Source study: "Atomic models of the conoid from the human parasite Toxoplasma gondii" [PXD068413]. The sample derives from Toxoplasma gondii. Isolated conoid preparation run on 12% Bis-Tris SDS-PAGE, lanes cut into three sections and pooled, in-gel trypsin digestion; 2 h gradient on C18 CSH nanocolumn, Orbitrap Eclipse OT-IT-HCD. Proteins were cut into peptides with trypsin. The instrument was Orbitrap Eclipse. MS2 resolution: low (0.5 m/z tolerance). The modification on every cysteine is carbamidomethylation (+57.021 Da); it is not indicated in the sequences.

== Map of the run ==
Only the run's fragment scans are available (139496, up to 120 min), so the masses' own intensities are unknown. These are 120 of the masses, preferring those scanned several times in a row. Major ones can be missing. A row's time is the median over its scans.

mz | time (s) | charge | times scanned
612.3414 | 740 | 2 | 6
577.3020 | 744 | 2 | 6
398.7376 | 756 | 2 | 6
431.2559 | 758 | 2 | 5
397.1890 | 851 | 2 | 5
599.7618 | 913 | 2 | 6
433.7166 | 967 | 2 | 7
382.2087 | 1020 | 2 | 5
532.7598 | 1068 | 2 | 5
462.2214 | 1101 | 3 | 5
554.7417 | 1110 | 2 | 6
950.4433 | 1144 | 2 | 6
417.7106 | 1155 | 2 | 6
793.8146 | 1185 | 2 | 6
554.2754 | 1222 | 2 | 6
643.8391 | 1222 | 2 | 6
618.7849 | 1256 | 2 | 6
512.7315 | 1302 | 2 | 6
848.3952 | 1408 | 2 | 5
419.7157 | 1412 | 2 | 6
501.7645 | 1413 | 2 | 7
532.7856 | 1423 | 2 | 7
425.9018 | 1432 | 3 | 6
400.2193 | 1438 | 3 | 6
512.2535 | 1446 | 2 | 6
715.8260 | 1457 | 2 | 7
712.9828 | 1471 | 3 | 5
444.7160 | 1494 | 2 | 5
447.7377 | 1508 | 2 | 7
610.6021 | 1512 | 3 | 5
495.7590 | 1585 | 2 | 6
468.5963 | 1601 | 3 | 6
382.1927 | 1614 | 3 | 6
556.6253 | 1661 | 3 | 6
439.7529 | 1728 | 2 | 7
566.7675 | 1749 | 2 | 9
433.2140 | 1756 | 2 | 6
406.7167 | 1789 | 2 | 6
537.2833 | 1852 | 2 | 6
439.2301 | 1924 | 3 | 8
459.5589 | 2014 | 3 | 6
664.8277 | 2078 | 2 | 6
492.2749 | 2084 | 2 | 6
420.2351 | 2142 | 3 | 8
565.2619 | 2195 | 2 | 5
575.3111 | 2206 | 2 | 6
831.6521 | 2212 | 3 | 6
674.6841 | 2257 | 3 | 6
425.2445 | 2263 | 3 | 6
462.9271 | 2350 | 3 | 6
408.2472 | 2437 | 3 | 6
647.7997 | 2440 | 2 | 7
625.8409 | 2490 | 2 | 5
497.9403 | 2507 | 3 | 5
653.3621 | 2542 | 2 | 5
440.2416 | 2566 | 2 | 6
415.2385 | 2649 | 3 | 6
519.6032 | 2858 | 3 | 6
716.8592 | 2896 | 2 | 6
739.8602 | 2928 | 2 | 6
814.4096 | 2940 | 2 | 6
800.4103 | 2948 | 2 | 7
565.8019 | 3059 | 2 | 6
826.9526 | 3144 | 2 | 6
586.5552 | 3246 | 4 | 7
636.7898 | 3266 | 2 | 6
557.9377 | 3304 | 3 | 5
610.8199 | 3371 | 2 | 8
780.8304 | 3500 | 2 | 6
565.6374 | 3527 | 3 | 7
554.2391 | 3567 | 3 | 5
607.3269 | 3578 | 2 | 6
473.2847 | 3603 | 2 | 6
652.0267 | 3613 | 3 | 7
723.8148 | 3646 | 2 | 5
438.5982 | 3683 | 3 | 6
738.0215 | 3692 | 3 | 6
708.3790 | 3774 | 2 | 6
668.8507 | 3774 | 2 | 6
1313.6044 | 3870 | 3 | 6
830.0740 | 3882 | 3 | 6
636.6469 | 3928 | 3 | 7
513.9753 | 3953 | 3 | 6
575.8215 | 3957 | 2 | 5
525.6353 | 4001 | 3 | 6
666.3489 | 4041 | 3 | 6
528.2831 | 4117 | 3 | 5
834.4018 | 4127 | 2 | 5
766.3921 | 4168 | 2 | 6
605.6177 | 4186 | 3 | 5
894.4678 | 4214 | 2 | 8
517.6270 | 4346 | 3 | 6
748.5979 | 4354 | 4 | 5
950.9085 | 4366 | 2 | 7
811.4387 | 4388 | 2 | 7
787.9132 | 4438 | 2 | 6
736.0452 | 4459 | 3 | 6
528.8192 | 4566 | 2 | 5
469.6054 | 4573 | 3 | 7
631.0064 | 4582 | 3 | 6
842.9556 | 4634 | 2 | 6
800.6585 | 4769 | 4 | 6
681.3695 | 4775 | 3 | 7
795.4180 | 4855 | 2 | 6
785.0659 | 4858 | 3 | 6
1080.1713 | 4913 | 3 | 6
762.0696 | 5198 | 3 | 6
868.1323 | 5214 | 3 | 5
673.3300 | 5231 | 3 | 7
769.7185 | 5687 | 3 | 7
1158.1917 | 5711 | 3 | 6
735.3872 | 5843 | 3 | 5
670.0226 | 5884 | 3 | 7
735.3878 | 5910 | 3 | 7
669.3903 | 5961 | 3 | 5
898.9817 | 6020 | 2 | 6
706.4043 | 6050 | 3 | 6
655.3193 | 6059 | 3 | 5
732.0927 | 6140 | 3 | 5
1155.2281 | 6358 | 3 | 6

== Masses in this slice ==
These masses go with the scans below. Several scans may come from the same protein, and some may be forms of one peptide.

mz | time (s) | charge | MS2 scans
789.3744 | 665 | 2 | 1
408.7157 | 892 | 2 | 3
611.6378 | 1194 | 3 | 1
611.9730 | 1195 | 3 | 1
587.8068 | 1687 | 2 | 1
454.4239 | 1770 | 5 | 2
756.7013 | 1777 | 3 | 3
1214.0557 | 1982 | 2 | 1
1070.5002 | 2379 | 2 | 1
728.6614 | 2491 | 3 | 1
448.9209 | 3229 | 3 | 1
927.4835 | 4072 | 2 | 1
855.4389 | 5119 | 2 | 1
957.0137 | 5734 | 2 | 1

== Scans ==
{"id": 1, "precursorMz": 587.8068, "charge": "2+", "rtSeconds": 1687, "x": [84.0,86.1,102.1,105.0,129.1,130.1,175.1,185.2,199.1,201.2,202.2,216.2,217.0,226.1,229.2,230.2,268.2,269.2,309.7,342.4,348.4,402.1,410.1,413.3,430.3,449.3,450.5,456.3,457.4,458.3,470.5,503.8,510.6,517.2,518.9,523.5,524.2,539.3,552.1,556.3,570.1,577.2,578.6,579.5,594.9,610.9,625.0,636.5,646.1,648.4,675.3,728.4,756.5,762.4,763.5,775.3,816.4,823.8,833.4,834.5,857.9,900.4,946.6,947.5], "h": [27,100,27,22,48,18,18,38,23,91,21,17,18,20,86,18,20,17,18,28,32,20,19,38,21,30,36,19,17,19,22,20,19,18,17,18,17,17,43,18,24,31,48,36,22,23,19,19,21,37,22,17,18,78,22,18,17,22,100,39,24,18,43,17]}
Putative peptide: DLLANAQTGSGK - 99%
Interpreted peaks: 86.1 immonium L/I, 129.1 y(1)-H2O, 201.2 a(2), 229.2 b(2), 348.4 y(4), 413.3 b(4), 449.3 y(5), 577.2 y(6), 578.6 parent-H2O++, 648.4 y(7), 762.4 y(8), 763.5 y(8) iso1, 833.4 y(9), 834.5 y(9) iso1, 946.6 y(10), 947.5 y(10) iso1

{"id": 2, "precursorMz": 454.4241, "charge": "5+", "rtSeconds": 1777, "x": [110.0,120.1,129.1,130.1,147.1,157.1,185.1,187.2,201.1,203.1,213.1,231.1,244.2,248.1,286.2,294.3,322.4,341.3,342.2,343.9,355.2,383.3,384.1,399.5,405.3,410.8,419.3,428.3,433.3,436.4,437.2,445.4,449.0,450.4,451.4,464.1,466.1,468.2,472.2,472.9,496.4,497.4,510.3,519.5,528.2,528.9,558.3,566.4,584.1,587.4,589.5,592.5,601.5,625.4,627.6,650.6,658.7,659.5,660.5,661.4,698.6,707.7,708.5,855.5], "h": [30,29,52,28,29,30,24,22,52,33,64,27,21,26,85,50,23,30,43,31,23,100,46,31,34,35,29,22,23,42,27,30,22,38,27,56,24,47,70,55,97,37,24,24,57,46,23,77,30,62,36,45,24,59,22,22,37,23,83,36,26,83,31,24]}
Putative peptide: REPLETEPDEQEEVHFRK - 99%
Interpreted peaks: 110.0 immonium H, 120.1 immonium F, 129.1 a(1) or y(1)-H2O, 147.1 y(1), 286.2 b(2), 383.3 b(3), 428.3 b(7)++, 450.4 y(3), 496.4 b(4), 497.4 b(4) iso1, 587.4 y(4), 601.5 y(9)++, 625.4 b(5), 707.7 y(11)++, 855.5 b(7)

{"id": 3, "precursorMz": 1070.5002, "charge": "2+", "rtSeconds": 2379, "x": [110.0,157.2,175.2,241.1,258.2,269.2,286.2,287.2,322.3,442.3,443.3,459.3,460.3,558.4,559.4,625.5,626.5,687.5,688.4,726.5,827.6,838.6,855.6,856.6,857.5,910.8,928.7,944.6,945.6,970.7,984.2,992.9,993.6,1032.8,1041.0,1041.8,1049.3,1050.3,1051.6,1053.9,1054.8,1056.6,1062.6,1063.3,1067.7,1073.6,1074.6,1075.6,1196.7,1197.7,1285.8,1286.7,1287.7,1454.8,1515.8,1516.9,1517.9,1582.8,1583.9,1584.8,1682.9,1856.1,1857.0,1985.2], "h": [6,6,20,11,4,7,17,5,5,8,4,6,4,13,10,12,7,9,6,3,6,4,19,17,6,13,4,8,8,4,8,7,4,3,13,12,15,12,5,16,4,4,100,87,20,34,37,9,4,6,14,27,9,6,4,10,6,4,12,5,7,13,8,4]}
Against scan 2, the neutral mass is about 128.10 Da lighter. The peaks in common include that scan's b(2), b(5) and b(7). Shifted by that mass: scan 2's y(3) to 322.3 (y(2) here), y(4) to 459.3 (y(3) here).
Putative peptide: REPLETEPDEQEEVHFR - 99%
Interpreted peaks: 110.0 immonium H, 157.2 y(1)-H2O, 175.2 y(1), 258.2 a(2), 269.2 b(2)-NH3, 286.2 b(2), 322.3 y(2), 442.3 y(3)-NH3, 459.3 y(3), 558.4 y(4), 625.5 b(5), 687.5 y(5), 726.5 b(6), 827.6 a(7), 838.6 b(7)-NH3, 855.6 b(7), 944.6 y(7), 992.9 y(16)++, 1056.6 y(8)-NH3, 1067.7 b(9), 1073.6 y(8), 1196.7 b(10), 1285.8 y(10), 1515.8 y(12), 1582.8 b(13)

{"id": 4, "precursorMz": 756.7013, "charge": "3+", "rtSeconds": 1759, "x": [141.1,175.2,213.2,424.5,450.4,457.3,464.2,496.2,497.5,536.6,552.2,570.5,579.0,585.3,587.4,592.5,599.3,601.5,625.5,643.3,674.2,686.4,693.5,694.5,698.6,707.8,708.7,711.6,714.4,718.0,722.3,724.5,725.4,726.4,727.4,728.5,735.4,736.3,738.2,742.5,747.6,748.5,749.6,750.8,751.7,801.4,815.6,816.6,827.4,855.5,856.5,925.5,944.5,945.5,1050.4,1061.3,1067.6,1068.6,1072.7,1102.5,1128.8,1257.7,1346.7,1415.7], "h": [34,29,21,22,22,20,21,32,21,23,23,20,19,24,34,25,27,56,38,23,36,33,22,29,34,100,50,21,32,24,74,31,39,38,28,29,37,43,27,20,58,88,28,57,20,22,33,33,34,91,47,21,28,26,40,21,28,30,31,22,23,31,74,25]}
The same neutral mass as scan 2, in a different charge state and at about the same time. Shared peaks include scan 2's b(4), b(5), b(7), y(3), y(4), y(9)++ and y(11)++.
Putative peptide: REPLETEPDEQEEVHFRK - 99%
Interpreted peaks: 450.4 y(3), 496.2 b(4), 570.5 y(4)-NH3, 587.4 y(4), 592.5 y(9)-H2O++, 601.5 y(9)++, 625.5 b(5), 686.4 y(5), 707.8 y(11)++, 750.8 parent-H2O+++, 815.6 y(6), 855.5 b(7), 856.5 b(7) iso1, 944.5 y(7), 1067.6 b(9), 1072.7 y(8)

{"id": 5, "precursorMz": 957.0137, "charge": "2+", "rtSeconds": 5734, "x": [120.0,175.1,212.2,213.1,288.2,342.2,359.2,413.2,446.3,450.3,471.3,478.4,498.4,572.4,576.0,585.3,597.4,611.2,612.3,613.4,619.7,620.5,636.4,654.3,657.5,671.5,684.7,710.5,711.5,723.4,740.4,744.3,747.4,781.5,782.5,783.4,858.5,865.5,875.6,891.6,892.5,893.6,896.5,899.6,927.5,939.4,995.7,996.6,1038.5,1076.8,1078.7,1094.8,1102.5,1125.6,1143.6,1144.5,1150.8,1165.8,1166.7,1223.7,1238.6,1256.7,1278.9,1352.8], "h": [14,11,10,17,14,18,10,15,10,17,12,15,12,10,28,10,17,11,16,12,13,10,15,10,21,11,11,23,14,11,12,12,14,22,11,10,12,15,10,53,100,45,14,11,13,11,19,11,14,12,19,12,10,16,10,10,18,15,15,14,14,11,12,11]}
Putative peptide: no peptide assigned

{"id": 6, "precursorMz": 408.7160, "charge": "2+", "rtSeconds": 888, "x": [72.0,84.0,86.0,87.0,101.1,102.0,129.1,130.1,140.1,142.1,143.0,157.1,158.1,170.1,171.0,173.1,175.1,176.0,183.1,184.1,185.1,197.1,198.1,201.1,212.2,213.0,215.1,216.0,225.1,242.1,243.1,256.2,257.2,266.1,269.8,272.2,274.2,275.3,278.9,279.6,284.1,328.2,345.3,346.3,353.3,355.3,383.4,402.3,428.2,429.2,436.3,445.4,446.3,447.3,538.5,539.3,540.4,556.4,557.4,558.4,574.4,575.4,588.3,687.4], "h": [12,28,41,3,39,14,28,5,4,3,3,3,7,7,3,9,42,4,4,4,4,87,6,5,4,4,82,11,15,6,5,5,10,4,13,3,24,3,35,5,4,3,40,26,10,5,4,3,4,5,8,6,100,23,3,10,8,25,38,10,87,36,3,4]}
Putative peptide: not identified

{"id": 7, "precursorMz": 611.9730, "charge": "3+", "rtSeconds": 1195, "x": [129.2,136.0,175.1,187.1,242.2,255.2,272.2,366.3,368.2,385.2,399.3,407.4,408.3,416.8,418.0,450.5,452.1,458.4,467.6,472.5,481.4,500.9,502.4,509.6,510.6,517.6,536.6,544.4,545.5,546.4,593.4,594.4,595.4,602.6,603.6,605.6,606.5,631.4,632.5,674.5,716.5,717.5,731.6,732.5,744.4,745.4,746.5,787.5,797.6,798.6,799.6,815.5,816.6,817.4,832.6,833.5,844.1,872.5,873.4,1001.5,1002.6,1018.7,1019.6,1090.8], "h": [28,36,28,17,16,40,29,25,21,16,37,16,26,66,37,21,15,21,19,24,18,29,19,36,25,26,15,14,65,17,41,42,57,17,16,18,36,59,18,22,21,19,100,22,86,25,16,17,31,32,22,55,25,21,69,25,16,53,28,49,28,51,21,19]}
Putative peptide: REEESLAGETGEEIRK isolated at M+1 - 99%
Interpreted peaks: 129.2 a(1) or y(1)-H2O, 366.3 y(6)++, 408.3 b(7)++, 416.8 y(7)++, 472.5 y(8)-H2O++, 481.4 y(8)++, 544.4 b(4), 545.5 y(4), 546.4 y(4) iso1, 631.4 b(5), 632.5 b(5) iso1, 674.5 y(5), 731.6 y(6), 732.5 y(6) iso1, 744.4 b(6), 745.4 b(6) iso1, 787.5 a(7), 815.5 b(7), 816.6 b(7) iso1, 832.6 y(7), 833.5 y(7) iso1, 844.1 b(15)++, 872.5 b(8), 873.4 b(8) iso1, 1001.5 b(9), 1002.6 b(9) iso1, 1018.7 y(9), 1019.6 y(9) iso1

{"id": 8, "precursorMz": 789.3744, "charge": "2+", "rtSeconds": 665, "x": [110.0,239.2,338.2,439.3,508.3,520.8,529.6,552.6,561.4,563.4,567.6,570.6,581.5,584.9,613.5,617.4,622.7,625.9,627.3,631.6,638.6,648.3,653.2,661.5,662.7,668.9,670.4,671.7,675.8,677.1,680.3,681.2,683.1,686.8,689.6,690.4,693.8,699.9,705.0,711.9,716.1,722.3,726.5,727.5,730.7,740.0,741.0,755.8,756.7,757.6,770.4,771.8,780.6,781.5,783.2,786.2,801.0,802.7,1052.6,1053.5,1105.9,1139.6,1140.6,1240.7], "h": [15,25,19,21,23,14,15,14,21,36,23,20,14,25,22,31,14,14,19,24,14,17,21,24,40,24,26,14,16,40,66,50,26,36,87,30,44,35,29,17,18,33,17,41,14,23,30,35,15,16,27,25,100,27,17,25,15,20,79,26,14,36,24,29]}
Putative peptide: VTHTSPNDVHNNSR - 99%
Interpreted peaks: 110.0 immonium H, 338.2 b(3), 439.3 b(4), 508.3 b(5)-H2O, 570.6 y(10)++, 627.3 y(5), 689.6 y(12)++, 726.5 y(6), 740.0 y(13)++, 780.6 parent-H2O++, 1052.6 y(9), 1053.5 y(9) iso1, 1139.6 y(10), 1140.6 y(10) iso1, 1240.7 y(11)

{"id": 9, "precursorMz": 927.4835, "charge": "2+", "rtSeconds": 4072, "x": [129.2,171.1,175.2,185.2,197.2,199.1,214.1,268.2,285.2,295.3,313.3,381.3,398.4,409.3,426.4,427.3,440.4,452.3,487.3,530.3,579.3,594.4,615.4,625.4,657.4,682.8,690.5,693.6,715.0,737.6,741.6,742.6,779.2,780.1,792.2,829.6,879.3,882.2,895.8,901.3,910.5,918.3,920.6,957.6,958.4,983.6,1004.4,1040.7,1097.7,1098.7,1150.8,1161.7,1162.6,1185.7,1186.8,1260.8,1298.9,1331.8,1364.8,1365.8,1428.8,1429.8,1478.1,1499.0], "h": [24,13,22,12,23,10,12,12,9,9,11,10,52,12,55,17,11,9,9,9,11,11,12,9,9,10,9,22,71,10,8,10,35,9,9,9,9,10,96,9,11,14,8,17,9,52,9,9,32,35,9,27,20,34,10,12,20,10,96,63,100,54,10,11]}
Putative peptide: KLALPAVGM(ox)GASYFAADR - 99%
Interpreted peaks: 175.2 y(1), 285.2 a(3), 295.3 b(3)-H2O, 313.3 b(3), 398.4 a(4), 426.4 b(4), 427.3 b(4) iso1, 579.3 y(5), 594.4 b(6), 693.6 b(7), 715.0 y(14)++, 742.6 y(6), 829.6 y(7), 957.6 y(9), 958.4 y(9) iso1, 1161.7 y(11), 1162.6 y(11) iso1, 1260.8 y(12), 1331.8 y(13), 1428.8 y(14), 1429.8 y(14) iso1

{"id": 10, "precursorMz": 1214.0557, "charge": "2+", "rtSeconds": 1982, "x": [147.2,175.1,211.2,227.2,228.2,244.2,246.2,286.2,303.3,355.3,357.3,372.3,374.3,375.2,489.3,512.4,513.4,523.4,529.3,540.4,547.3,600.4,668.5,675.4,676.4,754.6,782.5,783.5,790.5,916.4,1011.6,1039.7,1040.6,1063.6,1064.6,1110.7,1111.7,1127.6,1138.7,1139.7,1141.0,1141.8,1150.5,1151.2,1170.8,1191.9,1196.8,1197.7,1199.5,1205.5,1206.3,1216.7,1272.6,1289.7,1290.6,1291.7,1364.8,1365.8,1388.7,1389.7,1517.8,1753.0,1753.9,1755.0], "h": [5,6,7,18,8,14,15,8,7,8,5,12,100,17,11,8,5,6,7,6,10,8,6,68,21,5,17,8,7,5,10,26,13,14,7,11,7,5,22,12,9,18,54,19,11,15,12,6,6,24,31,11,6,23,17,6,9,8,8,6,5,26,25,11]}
Putative peptide: SRQPALEQEVPESGEDGEDARQ - 99%
Interpreted peaks: 147.2 y(1), 227.2 b(2)-NH3, 244.2 b(2), 286.2 y(2)-NH3, 303.3 y(2), 355.3 b(3)-NH3, 357.3 y(3)-NH3, 372.3 b(3), 374.3 y(3), 375.2 y(3) iso1, 489.3 y(4), 512.4 a(5), 523.4 b(5)-NH3, 540.4 b(5), 600.4 y(5)-H2O, 675.4 y(6), 676.4 y(6) iso1, 754.6 a(7), 782.5 b(7), 783.5 b(7) iso1, 790.5 y(7), 1011.6 a(9), 1039.7 b(9), 1040.6 b(9) iso1, 1063.6 y(10), 1064.6 y(10) iso1, 1110.7 a(10), 1138.7 b(10), 1139.7 b(10) iso1, 1170.8 y(21)++, 1272.6 y(12)-NH3, 1289.7 y(12), 1290.6 y(12) iso1, 1364.8 b(12), 1365.8 b(12) iso1, 1388.7 y(13), 1389.7 y(13) iso1, 1517.8 y(14), 1753.0 b(16), 1753.9 b(16) iso1

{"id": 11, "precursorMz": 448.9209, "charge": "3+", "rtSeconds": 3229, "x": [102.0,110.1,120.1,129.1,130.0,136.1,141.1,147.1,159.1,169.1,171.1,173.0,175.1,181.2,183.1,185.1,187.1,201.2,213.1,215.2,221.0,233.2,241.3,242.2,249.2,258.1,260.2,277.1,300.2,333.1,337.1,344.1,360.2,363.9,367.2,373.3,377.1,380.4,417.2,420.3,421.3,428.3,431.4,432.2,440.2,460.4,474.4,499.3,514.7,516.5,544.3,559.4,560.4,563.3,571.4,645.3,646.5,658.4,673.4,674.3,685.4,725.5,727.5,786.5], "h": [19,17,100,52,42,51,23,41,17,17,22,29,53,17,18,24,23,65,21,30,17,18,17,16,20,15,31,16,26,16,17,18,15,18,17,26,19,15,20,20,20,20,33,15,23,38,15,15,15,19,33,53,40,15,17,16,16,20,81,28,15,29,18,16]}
Putative peptide: KGQKETQDGLLK - 85% / something unlisted - 15%
Interpreted peaks: 129.1 y(1)-H2O, 147.1 y(1), 169.1 b(2)-NH3, 260.2 y(2), 337.1 y(6)++ or b(6)++, 373.3 y(3), 516.5 y(9)++, 571.4 b(5), 673.4 y(6), 674.3 y(6) iso1

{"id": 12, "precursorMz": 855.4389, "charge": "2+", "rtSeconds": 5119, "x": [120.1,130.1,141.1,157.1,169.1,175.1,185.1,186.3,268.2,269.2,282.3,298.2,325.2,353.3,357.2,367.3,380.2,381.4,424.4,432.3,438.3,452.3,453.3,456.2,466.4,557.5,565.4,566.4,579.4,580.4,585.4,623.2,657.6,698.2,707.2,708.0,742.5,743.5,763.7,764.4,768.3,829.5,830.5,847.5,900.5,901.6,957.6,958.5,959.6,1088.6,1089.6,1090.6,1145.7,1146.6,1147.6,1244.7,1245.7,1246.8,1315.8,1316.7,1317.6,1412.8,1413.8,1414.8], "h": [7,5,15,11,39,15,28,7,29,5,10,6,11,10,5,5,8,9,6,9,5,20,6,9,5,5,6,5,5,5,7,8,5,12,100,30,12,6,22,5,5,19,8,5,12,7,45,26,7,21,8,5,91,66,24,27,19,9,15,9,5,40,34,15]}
Relative to scan 9, the neutral mass is about 144.09 Da lighter. Recurring here: that scan's y(1), y(5), y(6), y(7) and y(9).
Putative peptide: LALPAVGMGASYFAADR - 99%
Interpreted peaks: 120.1 immonium F, 157.1 a(2) or y(1)-H2O, 175.1 y(1), 185.1 b(2), 298.2 b(3), 367.3 a(4), 432.3 y(4), 438.3 a(5), 466.4 b(5), 565.4 b(6), 579.4 y(5), 623.2 y(12)++, 707.2 y(14)++, 742.5 y(6), 743.5 y(6) iso1, 763.7 y(15)++, 829.5 y(7), 830.5 y(7) iso1, 900.5 y(8), 901.6 y(8) iso1, 957.6 y(9), 958.5 y(9) iso1, 1088.6 y(10), 1089.6 y(10) iso1, 1145.7 y(11), 1146.6 y(11) iso1, 1244.7 y(12), 1245.7 y(12) iso1, 1315.8 y(13), 1316.7 y(13) iso1, 1412.8 y(14), 1413.8 y(14) iso1

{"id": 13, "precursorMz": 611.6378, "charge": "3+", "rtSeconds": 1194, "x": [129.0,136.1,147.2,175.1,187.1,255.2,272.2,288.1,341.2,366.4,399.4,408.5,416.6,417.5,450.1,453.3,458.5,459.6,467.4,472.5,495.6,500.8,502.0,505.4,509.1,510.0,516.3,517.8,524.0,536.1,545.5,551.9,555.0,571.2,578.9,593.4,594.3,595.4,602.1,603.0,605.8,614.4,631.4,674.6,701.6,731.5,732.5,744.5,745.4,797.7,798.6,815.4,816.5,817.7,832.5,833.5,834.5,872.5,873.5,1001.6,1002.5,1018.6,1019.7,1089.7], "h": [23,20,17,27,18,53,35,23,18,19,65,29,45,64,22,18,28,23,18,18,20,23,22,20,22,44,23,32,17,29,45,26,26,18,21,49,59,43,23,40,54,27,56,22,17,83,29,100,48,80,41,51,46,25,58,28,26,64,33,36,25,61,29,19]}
Putative peptide: REEESLAGETGEEIRK - 99%
Interpreted peaks: 147.2 y(1), 366.4 y(6)++, 408.5 b(7)++, 472.5 y(8)-H2O++, 510.0 y(9)++, 516.3 a(4), 545.5 y(4) or y(10)++, 551.9 b(10)++, 602.1 y(11)++, 605.8 parent-H2O+++, 614.4 b(5)-NH3, 631.4 b(5), 674.6 y(5), 731.5 y(6), 732.5 y(6) iso1, 744.5 b(6), 745.4 b(6) iso1, 815.4 b(7), 832.5 y(7), 833.5 y(7) iso1, 872.5 b(8), 873.5 b(8) iso1, 1001.6 b(9), 1002.5 b(9) iso1, 1018.6 y(9), 1019.7 y(9) iso1, 1089.7 y(10)

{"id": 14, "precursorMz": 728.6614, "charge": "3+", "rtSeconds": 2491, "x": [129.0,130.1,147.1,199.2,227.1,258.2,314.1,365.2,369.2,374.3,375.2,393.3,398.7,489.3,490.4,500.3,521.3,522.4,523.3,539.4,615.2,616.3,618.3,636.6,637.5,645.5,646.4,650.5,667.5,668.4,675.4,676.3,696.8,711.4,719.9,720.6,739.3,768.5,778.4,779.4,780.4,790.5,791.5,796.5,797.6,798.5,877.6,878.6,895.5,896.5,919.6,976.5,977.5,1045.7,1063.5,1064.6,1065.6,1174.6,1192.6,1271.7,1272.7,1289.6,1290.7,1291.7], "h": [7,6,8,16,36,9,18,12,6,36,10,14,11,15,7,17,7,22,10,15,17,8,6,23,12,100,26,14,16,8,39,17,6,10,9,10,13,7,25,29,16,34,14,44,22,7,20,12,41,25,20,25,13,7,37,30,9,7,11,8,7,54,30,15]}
Compared with scan 10, the neutral mass is about 243.13 Da lighter. Recurring here: that scan's y(1), y(3), y(4), y(6), y(7), y(10) and y(12). Moved by the same mass: scan 10's b(7) to 539.4 (b(5) here), b(9) to 796.5 (b(7) here), b(10) to 895.5 (b(8) here).
Putative peptide: QPALEQEVPESGEDGEDARQ - 99%
Interpreted peaks: 147.1 y(1), 374.3 y(3), 375.2 y(3) iso1, 393.3 b(4)-NH3, 489.3 y(4), 521.3 b(5)-H2O, 522.4 b(5)-NH3, 523.3 b(5)-NH3 iso1, 539.4 b(5), 618.3 y(5), 636.6 y(12)-H2O++, 645.5 y(12)++, 650.5 b(6)-NH3, 667.5 b(6), 668.4 b(6) iso1, 675.4 y(6), 676.3 y(6) iso1, 768.5 a(7), 778.4 b(7)-H2O, 779.4 b(7)-NH3, 780.4 b(7)-NH3 iso1, 790.5 y(7), 791.5 y(7) iso1, 796.5 b(7), 797.6 b(7) iso1, 877.6 b(8)-H2O, 878.6 b(8)-H2O iso1, 895.5 b(8), 896.5 b(8) iso1, 919.6 y(8), 976.5 y(9), 977.5 y(9) iso1, 1063.5 y(10), 1064.6 y(10) iso1, 1174.6 y(11)-H2O, 1192.6 y(11), 1271.7 y(12)-H2O, 1289.6 y(12), 1290.7 y(12) iso1

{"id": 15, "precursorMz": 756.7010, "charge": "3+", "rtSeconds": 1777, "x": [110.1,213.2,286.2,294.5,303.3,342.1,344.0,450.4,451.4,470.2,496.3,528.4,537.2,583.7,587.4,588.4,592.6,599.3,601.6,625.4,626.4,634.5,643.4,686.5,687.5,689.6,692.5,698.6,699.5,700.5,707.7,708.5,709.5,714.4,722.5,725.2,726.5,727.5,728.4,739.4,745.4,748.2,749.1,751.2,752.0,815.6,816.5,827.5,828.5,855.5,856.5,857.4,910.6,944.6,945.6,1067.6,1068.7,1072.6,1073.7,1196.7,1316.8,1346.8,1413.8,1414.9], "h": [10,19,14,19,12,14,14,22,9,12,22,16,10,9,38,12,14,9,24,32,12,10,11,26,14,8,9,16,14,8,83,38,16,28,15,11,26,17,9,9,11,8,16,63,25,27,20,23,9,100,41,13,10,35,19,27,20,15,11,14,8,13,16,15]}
The same precursor as scan 4 and at about the same time. Recurring here: that scan's y(3), y(4), y(5), y(6), y(7), y(8), y(9)++ and y(11)++.
Putative peptide: REPLETEPDEQEEVHFRK - 99%
Interpreted peaks: 110.1 immonium H, 286.2 b(2), 294.5 y(4)++, 303.3 y(2), 344.0 y(5)++, 450.4 y(3), 451.4 y(3) iso1, 496.3 b(4), 587.4 y(4), 588.4 y(4) iso1, 601.6 y(9)++, 625.4 b(5), 626.4 b(5) iso1, 686.5 y(5), 687.5 y(5) iso1, 707.7 y(11)++, 726.5 b(6), 751.2 parent-H2O+++, 815.6 y(6), 827.5 a(7), 855.5 b(7), 856.5 b(7) iso1, 944.6 y(7), 945.6 y(7) iso1, 1067.6 b(9), 1068.7 b(9) iso1, 1072.6 y(8), 1073.7 y(8) iso1, 1196.7 b(10), 1316.8 y(10), 1413.8 y(11), 1414.9 y(11) iso1

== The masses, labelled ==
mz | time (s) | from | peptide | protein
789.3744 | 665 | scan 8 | VTHTSPNDVHNNSR | DEAD/DEAH box RNA helicase family protein (S8EN05)
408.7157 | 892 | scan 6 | unassigned | -
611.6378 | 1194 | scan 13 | REEESLAGETGEEIRK | Transmembrane protein (A0A125YGR6)
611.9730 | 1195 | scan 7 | REEESLAGETGEEIRK isolated at M+1 | Transmembrane protein (A0A125YGR6)
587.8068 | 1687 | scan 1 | DLLANAQTGSGK | DEAD/DEAH box RNA helicase family protein (S8EN05)
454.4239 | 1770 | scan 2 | REPLETEPDEQEEVHFRK | GRA7
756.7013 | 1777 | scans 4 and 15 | REPLETEPDEQEEVHFRK | GRA7
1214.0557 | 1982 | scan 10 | SRQPALEQEVPESGEDGEDARQ | GRA7
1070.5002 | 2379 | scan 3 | REPLETEPDEQEEVHFR | GRA7
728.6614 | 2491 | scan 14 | QPALEQEVPESGEDGEDARQ | GRA7
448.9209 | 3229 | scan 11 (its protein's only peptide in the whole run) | KGQKETQDGLLK | Tetratricopeptide repeat-containing protein (A0A125YR45) (rests on one peptide)
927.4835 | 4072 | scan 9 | KLALPAVGM(ox)GASYFAADR | GRA7
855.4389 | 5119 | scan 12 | LALPAVGMGASYFAADR | GRA7
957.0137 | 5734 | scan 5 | unassigned | -

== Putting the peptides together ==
- Scans 1 and 8: 2 peptides of DEAD/DEAH box RNA helicase family protein (TGME49_219200, S8EN05). These scans cover residues 263-274 and 896-909 of its 962 residues.
- Scans 2, 3, 4, 9, 10, 12, 14 and 15: 6 peptides of Dense granule protein 7 (GRA7, O00933). These scans cover residues 85-102, 142-159 and 215-236 of its 236 residues.